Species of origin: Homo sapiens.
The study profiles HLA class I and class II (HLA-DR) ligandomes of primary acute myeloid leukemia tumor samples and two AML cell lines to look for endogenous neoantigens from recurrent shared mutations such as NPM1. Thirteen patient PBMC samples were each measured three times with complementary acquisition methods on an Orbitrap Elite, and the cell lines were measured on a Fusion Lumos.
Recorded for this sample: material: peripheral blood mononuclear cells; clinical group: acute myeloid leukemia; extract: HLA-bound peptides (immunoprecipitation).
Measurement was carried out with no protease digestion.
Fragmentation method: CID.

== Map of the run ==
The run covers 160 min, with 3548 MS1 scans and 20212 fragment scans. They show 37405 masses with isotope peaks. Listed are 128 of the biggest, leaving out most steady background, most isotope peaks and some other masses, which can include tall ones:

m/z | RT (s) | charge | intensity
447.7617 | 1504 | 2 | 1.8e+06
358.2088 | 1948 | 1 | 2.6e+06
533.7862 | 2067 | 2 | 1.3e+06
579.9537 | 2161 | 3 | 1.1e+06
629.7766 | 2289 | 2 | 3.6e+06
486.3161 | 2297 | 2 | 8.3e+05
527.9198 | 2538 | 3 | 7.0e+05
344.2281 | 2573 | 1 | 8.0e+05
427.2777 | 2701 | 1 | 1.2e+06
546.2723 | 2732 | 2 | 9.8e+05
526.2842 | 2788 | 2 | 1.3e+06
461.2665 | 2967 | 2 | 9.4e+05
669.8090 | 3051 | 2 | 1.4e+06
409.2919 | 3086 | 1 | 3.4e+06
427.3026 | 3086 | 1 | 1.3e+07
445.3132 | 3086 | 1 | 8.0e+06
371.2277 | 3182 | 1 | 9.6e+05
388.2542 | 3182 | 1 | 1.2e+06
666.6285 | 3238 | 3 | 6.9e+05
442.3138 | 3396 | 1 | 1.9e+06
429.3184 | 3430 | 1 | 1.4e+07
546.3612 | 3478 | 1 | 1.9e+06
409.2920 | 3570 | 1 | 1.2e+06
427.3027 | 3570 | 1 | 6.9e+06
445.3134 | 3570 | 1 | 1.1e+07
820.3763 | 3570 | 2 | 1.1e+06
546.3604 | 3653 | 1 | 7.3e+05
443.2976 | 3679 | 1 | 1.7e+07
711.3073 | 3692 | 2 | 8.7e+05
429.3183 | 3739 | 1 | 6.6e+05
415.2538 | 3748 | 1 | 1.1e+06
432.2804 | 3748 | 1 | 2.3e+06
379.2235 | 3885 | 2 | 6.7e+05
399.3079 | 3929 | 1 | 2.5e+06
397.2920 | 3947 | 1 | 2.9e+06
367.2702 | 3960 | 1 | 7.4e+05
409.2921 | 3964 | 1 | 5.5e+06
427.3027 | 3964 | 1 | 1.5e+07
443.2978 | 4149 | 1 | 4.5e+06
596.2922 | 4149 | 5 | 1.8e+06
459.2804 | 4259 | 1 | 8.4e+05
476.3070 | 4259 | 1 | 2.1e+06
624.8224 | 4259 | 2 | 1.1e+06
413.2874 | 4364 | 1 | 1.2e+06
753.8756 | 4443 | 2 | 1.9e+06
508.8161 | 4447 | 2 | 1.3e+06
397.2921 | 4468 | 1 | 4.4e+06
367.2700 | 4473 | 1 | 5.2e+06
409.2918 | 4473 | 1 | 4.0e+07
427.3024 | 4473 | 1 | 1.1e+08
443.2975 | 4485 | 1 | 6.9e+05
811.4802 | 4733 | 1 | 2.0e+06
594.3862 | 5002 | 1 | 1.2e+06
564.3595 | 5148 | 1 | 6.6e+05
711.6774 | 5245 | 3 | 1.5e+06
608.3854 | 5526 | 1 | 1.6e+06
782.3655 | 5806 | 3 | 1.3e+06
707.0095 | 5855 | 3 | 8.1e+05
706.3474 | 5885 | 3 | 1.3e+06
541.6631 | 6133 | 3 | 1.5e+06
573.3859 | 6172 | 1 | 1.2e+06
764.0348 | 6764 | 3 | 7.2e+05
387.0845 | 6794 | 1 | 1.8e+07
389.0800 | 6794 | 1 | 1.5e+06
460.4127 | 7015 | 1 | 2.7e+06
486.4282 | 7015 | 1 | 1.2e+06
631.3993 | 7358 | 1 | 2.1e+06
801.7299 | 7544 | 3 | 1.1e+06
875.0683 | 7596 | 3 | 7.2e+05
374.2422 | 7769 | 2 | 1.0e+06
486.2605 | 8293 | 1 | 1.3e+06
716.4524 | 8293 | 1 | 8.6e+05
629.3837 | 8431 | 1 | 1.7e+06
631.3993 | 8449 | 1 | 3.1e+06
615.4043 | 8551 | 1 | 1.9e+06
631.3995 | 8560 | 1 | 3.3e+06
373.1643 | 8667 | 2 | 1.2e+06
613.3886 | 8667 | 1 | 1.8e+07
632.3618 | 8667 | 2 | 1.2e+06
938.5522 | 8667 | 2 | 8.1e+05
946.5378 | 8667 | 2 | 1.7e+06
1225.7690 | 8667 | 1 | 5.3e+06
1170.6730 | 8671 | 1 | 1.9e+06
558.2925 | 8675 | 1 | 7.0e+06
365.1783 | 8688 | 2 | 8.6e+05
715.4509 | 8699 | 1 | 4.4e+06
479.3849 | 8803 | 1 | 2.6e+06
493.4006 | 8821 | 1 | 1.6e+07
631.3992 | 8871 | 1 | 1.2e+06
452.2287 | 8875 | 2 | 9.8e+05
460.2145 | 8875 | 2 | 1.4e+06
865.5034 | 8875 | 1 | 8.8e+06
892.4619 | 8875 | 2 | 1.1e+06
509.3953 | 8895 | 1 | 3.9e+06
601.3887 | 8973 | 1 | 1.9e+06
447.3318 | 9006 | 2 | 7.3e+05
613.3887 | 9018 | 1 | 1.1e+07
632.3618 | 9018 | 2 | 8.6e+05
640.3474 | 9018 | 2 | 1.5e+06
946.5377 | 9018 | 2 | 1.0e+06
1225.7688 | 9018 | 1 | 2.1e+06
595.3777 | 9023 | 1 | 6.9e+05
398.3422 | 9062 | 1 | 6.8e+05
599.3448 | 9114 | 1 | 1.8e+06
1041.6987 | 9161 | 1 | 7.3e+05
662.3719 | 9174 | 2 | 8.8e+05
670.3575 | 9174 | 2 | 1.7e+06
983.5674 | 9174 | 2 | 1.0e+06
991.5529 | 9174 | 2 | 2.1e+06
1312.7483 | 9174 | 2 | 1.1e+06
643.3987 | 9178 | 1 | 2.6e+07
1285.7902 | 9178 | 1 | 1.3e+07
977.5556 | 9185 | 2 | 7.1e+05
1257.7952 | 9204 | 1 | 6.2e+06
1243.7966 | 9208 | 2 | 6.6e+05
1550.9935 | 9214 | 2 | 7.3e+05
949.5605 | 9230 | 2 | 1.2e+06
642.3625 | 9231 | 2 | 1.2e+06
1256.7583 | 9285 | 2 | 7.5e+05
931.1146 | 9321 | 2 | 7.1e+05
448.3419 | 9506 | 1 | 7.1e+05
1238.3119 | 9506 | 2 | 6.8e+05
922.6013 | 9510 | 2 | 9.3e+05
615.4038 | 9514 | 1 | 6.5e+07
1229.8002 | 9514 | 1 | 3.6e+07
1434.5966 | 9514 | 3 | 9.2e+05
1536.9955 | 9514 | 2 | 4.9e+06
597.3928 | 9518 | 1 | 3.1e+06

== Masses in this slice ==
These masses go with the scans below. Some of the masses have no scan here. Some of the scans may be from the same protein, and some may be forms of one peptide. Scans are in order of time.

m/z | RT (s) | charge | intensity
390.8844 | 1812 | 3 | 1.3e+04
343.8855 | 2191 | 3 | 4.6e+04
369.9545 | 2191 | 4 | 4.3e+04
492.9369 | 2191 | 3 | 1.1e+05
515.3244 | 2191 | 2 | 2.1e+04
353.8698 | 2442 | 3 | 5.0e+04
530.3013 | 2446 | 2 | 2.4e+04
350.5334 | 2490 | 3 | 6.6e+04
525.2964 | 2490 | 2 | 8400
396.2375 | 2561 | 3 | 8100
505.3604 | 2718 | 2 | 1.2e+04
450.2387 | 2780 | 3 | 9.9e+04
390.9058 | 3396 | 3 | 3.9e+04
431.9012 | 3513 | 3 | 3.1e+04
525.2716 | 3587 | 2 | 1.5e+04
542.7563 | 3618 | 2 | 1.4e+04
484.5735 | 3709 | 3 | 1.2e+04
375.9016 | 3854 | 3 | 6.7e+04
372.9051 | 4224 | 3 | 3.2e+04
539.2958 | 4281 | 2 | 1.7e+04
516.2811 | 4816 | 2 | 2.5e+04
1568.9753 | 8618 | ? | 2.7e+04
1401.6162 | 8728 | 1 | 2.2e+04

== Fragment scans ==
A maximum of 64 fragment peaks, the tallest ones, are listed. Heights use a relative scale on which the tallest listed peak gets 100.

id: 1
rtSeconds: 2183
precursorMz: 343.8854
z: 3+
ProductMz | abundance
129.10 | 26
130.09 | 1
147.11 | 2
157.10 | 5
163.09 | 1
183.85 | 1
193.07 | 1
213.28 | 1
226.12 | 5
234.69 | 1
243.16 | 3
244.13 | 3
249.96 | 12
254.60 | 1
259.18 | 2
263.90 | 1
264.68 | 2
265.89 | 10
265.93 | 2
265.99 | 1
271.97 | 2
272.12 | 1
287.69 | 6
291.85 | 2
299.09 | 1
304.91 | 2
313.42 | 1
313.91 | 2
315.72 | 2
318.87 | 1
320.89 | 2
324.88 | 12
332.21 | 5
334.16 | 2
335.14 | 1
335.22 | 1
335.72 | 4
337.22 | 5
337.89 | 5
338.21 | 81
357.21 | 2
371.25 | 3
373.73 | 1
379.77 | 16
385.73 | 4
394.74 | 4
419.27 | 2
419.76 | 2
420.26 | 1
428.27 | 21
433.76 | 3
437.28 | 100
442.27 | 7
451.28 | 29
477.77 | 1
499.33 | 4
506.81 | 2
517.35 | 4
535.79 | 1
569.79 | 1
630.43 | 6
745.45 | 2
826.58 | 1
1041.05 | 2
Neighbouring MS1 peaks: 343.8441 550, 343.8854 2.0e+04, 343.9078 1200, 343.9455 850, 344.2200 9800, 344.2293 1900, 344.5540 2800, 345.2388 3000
Proposed sequence: GVDKLTRLK [near certain]
Source protein: Protein phosphatase 1 regulatory subunit 7 (PPP1R7, Q15435)
Ion assignments: y7^2 437.28 | prec-17^3 338.21 | a2 129.10 | y7-18^2 428.27 | y6^2 379.77 | y8^3 324.88 | b8^2 442.27 | y5 630.43 | prec-18^3 337.89 | b2 157.10 | y4 517.35 | y4-18 499.33 | b7^2 385.73 | b8-17^2 433.76 | y6-17^2 371.25 | a3 244.13 | y7^3 291.85 | y1 147.11 | y5^2 315.72 | int. DKL 357.21 | y4^2 259.18 | b3 272.12 | y1-17 130.09

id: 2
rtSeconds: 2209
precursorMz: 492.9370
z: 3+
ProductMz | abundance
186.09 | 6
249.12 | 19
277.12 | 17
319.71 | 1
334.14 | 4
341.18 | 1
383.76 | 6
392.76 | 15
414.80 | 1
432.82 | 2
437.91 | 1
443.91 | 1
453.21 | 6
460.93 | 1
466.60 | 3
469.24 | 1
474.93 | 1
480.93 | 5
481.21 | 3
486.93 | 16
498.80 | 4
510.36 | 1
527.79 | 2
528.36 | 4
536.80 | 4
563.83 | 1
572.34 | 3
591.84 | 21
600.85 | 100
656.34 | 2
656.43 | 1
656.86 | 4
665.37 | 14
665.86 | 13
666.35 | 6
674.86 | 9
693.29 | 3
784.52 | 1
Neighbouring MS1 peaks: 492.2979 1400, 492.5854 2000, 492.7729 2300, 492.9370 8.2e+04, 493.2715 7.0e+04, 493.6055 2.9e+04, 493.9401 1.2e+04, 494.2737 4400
Proposed sequence: FEGFPDKQPRKK [near certain]
Source protein: Protein S100-A4 (S100A4, P26447)
Ion assignments: y10^2 600.85 | y10-18^2 591.84 | a2 249.12 | b2 277.12 | prec-18^3 486.93 | y6^2 392.76 | y11^2 665.37 | a4 453.21 | y4 528.36 | y8^2 498.80 | b3 334.14 | b6 693.29 | y9^2 572.34 | b4 481.21 | int. PDK 341.18 | int. PDKQ 469.24 | y11^3 443.91 | y6 784.52

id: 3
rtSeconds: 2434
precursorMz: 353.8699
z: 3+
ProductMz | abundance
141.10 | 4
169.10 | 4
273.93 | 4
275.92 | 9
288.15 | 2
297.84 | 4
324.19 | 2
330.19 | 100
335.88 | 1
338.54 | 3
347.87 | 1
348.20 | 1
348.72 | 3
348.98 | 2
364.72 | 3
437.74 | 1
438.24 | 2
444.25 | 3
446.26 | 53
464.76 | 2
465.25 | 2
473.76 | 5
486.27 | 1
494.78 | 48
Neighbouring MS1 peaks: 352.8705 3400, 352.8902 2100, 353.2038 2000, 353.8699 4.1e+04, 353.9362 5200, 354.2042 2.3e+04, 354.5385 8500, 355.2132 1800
Proposed sequence: APYSRPKQL [near certain]
Source protein: THO complex subunit 4 (ALYREF, Q86V81)
Ion assignments: y8^3 330.19 | y7^2 446.26 | y8^2 494.78 | a2 141.10 | b2 169.10 | y7^3 297.84 | y6^2 364.72 | b8^2 464.76 | b5^2 288.15 | y7-17^2 437.74 | prec-18^3 347.87 | prec-17^3 348.20 | y8-17^2 486.27

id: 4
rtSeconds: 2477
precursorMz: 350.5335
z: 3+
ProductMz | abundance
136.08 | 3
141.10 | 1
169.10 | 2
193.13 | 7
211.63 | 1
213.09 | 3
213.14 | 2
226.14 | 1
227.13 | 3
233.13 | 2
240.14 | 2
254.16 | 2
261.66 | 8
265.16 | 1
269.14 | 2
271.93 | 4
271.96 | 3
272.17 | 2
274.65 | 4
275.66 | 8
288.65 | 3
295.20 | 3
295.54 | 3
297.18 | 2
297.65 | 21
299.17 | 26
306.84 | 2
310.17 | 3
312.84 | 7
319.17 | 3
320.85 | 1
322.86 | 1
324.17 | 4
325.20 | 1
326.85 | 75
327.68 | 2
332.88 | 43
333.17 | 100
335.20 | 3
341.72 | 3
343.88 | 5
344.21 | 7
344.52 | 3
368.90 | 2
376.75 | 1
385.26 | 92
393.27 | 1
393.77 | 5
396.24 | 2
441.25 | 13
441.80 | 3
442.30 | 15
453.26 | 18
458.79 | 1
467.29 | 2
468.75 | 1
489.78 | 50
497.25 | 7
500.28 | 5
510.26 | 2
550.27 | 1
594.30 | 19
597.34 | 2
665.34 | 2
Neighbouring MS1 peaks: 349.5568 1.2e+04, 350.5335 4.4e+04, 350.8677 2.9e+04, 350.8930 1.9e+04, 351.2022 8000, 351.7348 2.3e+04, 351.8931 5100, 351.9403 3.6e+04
Proposed sequence: APRAGPDPRL [near certain]
Source protein: G1/S-specific cyclin-D3 (CCND3, P30281)
Ion assignments: b7^2 333.17 | y3 385.26 | y9^3 326.85 | y9^2 489.78 | y5^2 299.17 | int. PRAGPD 594.30 | b5 453.26 | y8^2 441.25 | b6^2 275.66 | y3^2 193.13 | y4 500.28 | b7-18^2 324.17 | b5^2 227.13 | int. PD 213.09 | b7 665.34 | y6^2 327.68 | int. PR 254.16 | y5 597.34 | b4 396.24 | b2 169.10 | a2 141.10 | b3 325.20

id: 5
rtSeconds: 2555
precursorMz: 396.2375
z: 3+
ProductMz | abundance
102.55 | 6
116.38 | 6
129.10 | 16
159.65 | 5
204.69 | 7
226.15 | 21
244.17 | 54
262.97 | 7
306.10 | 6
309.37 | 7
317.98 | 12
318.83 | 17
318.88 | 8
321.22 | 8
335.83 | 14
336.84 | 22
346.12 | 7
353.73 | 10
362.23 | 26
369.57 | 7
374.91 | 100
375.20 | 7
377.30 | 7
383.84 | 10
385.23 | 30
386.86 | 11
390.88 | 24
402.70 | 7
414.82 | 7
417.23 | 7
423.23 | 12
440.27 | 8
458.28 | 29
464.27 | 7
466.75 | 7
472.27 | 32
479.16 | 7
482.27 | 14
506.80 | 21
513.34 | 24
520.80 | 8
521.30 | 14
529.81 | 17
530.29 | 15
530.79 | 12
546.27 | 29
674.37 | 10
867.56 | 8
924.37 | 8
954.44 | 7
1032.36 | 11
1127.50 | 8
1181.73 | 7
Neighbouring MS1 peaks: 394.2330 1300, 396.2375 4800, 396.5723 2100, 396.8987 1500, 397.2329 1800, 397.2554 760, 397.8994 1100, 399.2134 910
Proposed sequence: RM(ox)LEKLGVPK [near certain]
Source protein: Allograft inflammatory factor 1 (AIF1, P55008)
Ion assignments: prec-64^3 374.91 | y2 244.17 | b8^2 472.27 | b6-18^2 385.23 | b4 546.27 | y5 513.34 | y2-18 226.15 | y9-18^2 506.80 | y1-18 129.10 | b5 674.37 | y6^2 321.22 | b9^2 520.80 | b3 417.23

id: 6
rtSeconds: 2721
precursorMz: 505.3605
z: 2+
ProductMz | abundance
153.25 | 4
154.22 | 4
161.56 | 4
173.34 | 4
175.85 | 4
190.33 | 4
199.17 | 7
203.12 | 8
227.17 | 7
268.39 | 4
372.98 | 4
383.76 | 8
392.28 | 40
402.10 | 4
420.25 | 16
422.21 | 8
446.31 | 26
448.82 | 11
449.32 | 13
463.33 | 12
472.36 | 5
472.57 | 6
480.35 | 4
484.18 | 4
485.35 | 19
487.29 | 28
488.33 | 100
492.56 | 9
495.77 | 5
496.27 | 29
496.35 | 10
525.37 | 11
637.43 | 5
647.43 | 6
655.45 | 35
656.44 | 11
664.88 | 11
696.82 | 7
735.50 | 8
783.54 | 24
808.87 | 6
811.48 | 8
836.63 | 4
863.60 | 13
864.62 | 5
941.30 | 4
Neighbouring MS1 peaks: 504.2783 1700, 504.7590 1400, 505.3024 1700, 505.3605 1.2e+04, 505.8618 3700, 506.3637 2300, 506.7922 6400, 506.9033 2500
Proposed sequence: ILKGIPIKK [near certain]
Source protein: Methyl-CpG-binding domain protein 4 (MBD4, O95243)
Ion assignments: y7^2 392.28 | y6 655.45 | y7 783.54 | y4 485.35 | b8 863.60 | b5 525.37 | y8^2 448.82 | prec-18^2 496.35 | b7 735.50 | y7-17^2 383.76 | b2 227.17

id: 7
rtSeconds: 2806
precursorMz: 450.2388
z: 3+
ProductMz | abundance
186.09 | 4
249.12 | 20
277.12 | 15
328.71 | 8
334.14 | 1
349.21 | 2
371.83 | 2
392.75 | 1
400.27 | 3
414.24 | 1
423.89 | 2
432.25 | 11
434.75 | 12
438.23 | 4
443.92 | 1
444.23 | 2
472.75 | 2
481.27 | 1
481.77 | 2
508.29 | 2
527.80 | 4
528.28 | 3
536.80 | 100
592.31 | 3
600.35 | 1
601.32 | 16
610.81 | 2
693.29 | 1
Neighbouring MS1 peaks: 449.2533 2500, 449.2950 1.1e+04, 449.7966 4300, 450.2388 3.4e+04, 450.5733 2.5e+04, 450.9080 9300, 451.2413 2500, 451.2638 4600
Compared with scan 2, this peptide measures about 128.09 Da lighter. The peaks in common include scan 2's b2, b3 and b6. Shifted by that mass, divided by the ion's charge: scan 2's y4 to 400.27 (y3 here), y6^2 to 328.71 (y5^2 here), y8^2 to 434.75 (y7^2 here), y9^2 to 508.29 (y8^2 here), y10^2 to 536.80 (y9^2 here).
Proposed sequence: FEGFPDKQPRK [near certain]
Source protein: Protein S100-A4 (S100A4, P26447)
Ion assignments: y9^2 536.80 | a2 249.12 | y10^2 601.32 | b2 277.12 | y7^2 434.75 | y5^2 328.71 | y9-18^2 527.80 | y10-18^2 592.31 | y9-17^2 528.28 | y3 400.27 | y8^2 508.29 | prec-18^3 444.23 | b6 693.29 | b3 334.14

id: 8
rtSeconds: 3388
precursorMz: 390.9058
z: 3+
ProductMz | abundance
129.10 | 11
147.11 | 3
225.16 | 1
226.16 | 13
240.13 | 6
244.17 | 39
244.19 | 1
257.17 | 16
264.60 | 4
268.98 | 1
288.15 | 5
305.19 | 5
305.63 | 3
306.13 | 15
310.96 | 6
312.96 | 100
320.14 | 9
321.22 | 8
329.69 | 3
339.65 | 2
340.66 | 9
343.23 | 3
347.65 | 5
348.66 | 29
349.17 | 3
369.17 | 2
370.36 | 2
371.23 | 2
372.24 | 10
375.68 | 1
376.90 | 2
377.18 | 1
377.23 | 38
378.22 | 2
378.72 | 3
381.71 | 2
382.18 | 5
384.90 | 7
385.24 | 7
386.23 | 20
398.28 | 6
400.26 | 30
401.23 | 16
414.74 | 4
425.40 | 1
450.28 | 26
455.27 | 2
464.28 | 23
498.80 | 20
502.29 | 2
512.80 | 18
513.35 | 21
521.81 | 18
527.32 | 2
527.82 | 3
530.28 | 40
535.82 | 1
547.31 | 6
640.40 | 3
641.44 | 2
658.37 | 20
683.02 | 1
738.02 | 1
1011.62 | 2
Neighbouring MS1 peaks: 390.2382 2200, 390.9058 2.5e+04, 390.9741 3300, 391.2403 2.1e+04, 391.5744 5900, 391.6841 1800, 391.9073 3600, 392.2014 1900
Relative to scan 5, the neutral mass is about 16.00 Da lighter. Shared peaks include scan 5's y2 and y6^2. Shifted by that mass, divided by the ion's charge: scan 5's b3 to 401.23, b4 to 530.28, b5 to 658.37, b8^2 to 464.28, b9^2 to 512.80.
Proposed sequence: RMLEKLGVPK [near certain]
Source protein: Allograft inflammatory factor 1 (AIF1, P55008)
Ion assignments: b4 530.28 | y2 244.17 | b6-18^2 377.23 | y4 400.26 | b8^2 464.28 | b5 658.37 | y9-18^2 498.80 | b6^2 386.23 | b9^2 512.80 | y5^2 257.17 | b3 401.23 | y2-18 226.16 | y1-18 129.10 | y6^2 321.22 | prec-18^3+i 385.24 | prec-18^3 384.90 | int. KLGV 398.28 | b2 288.15 | b7^2 414.74 | y1 147.11 | y3 343.23 | b5^2 329.69 | b8-18^2 455.27 | y6 641.44 | int. LEK 371.23

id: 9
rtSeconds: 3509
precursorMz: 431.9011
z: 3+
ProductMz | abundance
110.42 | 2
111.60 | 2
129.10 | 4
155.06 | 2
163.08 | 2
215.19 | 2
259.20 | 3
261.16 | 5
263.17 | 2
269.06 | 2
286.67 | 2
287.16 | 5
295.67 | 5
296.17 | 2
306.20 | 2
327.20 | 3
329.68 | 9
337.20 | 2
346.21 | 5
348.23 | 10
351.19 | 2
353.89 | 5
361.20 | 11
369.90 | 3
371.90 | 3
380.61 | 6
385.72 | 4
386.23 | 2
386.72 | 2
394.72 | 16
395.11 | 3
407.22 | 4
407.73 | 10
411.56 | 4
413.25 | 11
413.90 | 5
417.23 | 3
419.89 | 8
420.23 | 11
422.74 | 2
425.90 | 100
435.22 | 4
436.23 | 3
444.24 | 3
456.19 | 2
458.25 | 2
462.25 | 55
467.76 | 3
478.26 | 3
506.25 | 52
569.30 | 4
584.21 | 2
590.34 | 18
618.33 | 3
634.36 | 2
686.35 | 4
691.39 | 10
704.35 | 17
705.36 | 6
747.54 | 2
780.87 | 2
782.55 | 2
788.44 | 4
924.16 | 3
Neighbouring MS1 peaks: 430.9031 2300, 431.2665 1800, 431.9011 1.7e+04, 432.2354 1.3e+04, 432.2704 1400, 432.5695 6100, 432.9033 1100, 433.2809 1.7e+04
Proposed sequence: RMFAPTKTWR [near certain]
Source protein: Large ribosomal subunit protein uL4 (RPL4, P36578)
Ion assignments: prec-18^3 425.90 | y3 462.25 | b4 506.25 | y4 590.34 | b6 704.35 | y6^2 394.72 | y2 361.20 | b7-18^2 407.73 | y5 691.39 | y4^2 295.67 | y4-17^2 287.16 | b6-18 686.35 | b3 435.22 | y6 788.44 | y9^2 569.30 | y6-18^2 385.72 | a3 407.22 | int. PTK 327.20 | a4 478.26 | y3-18 444.24 | b8-18^2 458.25 | y4-18^2 286.67 | y5-18^2 337.20

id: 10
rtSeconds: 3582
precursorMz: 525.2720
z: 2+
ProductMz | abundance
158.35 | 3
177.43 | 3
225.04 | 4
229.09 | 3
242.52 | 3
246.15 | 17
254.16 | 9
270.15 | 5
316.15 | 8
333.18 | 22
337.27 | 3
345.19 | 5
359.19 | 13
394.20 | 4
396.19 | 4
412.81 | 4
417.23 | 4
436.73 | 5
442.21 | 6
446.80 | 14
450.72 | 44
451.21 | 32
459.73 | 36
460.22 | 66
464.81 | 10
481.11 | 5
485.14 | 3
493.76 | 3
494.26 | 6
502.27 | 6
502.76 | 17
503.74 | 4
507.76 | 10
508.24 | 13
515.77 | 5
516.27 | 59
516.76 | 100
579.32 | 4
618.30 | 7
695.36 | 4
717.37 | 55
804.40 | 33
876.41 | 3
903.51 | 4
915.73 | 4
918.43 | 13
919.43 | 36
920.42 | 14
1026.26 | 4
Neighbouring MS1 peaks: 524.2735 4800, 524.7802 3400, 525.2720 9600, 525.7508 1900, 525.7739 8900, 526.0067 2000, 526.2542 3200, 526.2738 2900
Proposed sequence: RPYSNVSNL [near certain]
Source protein: Myotubularin-related protein 5 (SBF1, O95248)
Ion assignments: prec-17^2 516.76 | prec-18^2 516.27 | b6 717.37 | b8-18^2 450.72 | b8^2 459.73 | b7 804.40 | b8-17^2 451.21 | y3 333.18 | y2 246.15 | b8 918.43 | b6^2 359.19 | b2 254.16 | y3-17 316.15 | b5 618.30 | b3 417.23 | y8-17 876.41

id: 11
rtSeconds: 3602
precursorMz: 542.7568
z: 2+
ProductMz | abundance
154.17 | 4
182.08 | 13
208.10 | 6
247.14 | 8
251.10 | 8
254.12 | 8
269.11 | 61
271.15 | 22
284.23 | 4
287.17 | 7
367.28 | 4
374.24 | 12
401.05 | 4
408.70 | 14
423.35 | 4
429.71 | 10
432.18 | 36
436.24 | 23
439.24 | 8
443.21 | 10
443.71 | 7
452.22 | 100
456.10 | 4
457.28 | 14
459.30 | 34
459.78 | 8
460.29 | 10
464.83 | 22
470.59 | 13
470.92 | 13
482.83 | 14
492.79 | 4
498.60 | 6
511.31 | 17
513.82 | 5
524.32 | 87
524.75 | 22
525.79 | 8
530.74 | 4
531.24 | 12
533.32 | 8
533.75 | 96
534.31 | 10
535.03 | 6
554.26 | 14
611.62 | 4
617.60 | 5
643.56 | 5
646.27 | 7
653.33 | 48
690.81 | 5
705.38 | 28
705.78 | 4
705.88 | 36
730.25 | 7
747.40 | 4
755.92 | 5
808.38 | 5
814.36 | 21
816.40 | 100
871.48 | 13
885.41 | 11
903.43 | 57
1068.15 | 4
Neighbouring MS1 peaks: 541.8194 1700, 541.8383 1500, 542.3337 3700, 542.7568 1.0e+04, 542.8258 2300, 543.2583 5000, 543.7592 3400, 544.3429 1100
Proposed sequence: NRPADVYSY [near certain]
Source protein: Phosphatidate phosphatase LPIN1 (LPIN1, Q14693)
Ion assignments: b7 816.40 | b8^2 452.22 | prec-18^2 533.75 | y2 269.11 | b8 903.43 | b6 653.33 | y3 432.18 | b2 271.15 | y7 814.36 | b5 554.26 | b7^2 408.70 | y4 531.24 | b8-18^2 443.21 | y2-18 251.10 | b4 439.24 | b2-17 254.12 | b8-17^2 443.71 | y5 646.27

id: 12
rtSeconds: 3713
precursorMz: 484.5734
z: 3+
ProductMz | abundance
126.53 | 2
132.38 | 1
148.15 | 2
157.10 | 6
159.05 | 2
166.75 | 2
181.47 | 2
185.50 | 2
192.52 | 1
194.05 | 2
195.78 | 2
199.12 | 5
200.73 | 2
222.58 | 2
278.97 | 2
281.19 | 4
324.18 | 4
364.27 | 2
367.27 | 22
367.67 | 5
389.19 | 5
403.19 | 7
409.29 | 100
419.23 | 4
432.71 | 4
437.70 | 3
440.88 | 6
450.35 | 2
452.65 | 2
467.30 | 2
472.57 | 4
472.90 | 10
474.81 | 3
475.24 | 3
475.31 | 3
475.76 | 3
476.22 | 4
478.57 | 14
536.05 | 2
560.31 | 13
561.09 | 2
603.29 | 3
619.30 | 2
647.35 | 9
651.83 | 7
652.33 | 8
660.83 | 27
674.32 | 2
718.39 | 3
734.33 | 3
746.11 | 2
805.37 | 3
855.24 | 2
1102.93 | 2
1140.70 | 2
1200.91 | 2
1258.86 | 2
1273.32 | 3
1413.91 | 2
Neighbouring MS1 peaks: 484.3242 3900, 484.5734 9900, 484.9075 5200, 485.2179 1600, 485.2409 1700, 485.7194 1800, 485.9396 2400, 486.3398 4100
Proposed sequence: MPRYADASGRNTL [very likely]
Source protein: Myotubularin-related protein 5 (SBF1, O95248)
Ion assignments: y12^2 660.83 | prec-18^3 478.57 | y5 560.31 | y6 647.35 | y12-18^2+i 652.33 | b7^2 403.19 | y12-18^2 651.83 | b6^2 367.67 | y6^2 324.18 | b7 805.37 | y7 718.39 | int. PRYAD 603.29 | b6 734.33 | b8-18^2 437.70 | int. PRYADA 674.32 | b5 619.30

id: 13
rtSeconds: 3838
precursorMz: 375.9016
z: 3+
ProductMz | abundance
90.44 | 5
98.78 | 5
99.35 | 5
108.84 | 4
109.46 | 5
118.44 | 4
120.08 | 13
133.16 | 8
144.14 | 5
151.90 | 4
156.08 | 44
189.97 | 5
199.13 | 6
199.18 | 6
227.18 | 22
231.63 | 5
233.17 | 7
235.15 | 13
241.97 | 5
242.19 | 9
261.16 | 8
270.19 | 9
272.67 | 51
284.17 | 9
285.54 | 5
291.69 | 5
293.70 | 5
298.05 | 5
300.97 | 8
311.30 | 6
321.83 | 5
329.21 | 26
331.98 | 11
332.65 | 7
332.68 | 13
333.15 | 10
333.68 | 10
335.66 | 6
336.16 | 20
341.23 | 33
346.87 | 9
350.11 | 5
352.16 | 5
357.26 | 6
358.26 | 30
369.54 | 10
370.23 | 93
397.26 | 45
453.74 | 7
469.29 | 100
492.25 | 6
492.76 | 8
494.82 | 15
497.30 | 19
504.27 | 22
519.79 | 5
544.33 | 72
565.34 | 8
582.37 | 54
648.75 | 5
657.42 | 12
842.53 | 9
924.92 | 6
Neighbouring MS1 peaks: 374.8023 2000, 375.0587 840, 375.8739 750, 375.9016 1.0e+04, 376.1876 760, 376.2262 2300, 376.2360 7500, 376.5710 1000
Proposed sequence: RLAQLFIKH [near certain]
Source protein: Kalirin (KALRN, O60229)
Ion assignments: b4 469.29 | prec-17^3 370.23 | y4 544.33 | b5 582.37 | y4^2 272.67 | y3 397.26 | y1 156.08 | b3 341.23 | y5^2 329.21 | b4^2 235.15 | imm(F) 120.08 | y5 657.42 | b7 842.53 | b2 270.19 | y2 284.17 | int. IK 242.19 | int. LF 261.16 | b5-17 565.34 | int. LF-28 233.17 | y3^2 199.13 | b5^2 291.69

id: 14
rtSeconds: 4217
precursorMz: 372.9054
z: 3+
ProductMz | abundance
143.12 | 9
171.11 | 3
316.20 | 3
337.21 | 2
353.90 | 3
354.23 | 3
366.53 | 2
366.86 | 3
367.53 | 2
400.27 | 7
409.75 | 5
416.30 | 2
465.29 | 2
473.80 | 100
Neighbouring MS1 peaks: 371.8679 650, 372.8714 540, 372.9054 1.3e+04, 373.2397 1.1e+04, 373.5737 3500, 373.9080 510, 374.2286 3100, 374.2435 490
Proposed sequence: GLFNRIIRK [very likely]
Source protein: RNA cytidine acetyltransferase (NAT10, Q9H0A0)
Ion assignments: y7^2 473.80 | a2 143.12 | y6^2 400.27 | b2 171.11 | y8^3+i 354.23 | y8^3 353.90 | y7^3 316.20 | y7-17^2 465.29 | y3 416.30

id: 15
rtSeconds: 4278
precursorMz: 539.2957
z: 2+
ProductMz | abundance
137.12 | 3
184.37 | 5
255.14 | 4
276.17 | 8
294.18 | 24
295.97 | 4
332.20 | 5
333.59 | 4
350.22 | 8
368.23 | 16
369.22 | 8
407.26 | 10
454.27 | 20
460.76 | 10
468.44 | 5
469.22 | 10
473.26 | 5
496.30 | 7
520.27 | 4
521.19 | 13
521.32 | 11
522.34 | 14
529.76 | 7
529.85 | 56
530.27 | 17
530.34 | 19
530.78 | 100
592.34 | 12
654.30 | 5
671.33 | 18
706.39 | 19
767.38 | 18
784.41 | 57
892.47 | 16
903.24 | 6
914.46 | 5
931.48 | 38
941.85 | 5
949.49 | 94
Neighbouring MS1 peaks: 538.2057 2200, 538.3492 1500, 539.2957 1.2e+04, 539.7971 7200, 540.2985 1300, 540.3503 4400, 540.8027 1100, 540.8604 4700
Proposed sequence: KGWNGQIFK [near certain]
Source protein: Collagen alpha-1(XXIV) chain (COL24A1, Q17RW2)
Ion assignments: prec-17^2 530.78 | y8 949.49 | b7 784.41 | b8 931.48 | y2 294.18 | y6 706.39 | b6 671.33 | b7-17 767.38 | y7 892.47 | y5 592.34 | y3 407.26 | b4-17 469.22 | y2-18 276.17 | b8-17 914.46 | b6-17 654.30

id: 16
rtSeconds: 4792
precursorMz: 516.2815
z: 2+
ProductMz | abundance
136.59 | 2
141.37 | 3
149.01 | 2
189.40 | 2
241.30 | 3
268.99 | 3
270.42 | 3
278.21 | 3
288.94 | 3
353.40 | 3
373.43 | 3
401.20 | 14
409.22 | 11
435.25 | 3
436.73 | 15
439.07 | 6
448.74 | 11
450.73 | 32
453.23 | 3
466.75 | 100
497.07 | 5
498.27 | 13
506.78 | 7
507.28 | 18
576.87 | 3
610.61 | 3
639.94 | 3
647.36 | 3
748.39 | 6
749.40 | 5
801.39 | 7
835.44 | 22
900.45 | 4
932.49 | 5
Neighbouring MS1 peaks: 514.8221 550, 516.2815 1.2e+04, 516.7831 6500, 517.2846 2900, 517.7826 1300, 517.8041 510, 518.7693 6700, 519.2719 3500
Proposed sequence: VPSTERMVL [near certain]
Source protein: Nucleolar transcription factor 1 (UBTF, P17480)
Ion assignments: y8^2 466.75 | b8^2 450.73 | y7 835.44 | prec-18^2 507.28 | b7^2 401.20 | y7-18^2 409.22 | b7 801.39 | y6 748.39 | y8 932.49 | b8 900.45 | y5 647.36

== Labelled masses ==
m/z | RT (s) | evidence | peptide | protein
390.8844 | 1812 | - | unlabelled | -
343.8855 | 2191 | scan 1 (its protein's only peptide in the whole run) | GVDKLTRLK | PPP1R7 (rests on one peptide)
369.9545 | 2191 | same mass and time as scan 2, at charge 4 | FEGFPDKQPRKK | S100A4
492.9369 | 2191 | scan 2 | FEGFPDKQPRKK | S100A4
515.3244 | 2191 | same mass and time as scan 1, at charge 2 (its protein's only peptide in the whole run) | GVDKLTRLK | PPP1R7 (rests on one peptide)
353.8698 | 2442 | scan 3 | APYSRPKQL | ALYREF
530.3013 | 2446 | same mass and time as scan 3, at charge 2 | APYSRPKQL | ALYREF
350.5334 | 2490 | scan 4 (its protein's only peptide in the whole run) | APRAGPDPRL | CCND3 (rests on one peptide)
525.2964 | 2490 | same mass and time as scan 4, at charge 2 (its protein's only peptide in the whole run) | APRAGPDPRL | CCND3 (rests on one peptide)
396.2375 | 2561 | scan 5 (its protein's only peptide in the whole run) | RM(ox)LEKLGVPK | AIF1 (rests on one peptide)
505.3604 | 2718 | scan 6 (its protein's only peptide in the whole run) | ILKGIPIKK | MBD4 (rests on one peptide)
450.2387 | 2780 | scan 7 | FEGFPDKQPRK | S100A4
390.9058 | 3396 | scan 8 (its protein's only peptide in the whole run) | RMLEKLGVPK | AIF1 (rests on one peptide)
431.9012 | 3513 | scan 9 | RMFAPTKTWR | RPL4
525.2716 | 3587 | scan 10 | RPYSNVSNL | SBF1
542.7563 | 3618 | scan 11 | NRPADVYSY | LPIN1
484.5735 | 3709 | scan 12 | MPRYADASGRNTL | SBF1
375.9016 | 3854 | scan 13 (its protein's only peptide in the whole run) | RLAQLFIKH | KALRN (rests on one peptide)
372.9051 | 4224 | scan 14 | GLFNRIIRK | NAT10
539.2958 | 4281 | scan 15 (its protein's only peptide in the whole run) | KGWNGQIFK | COL24A1 (rests on one peptide)
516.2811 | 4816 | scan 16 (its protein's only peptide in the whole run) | VPSTERMVL | UBTF (rests on one peptide)
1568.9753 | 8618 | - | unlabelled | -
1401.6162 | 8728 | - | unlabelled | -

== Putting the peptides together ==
- Scans 2 and 7: 2 peptides of Protein S100-A4 (S100A4, P26447). These scans cover residues 90-101 of its 101 residues.
- Scans 10 and 12: 2 peptides of Myotubularin-related protein 5 (SBF1, O95248). These scans cover residues 1253-1265 and 1582-1590 of its 1868 residues.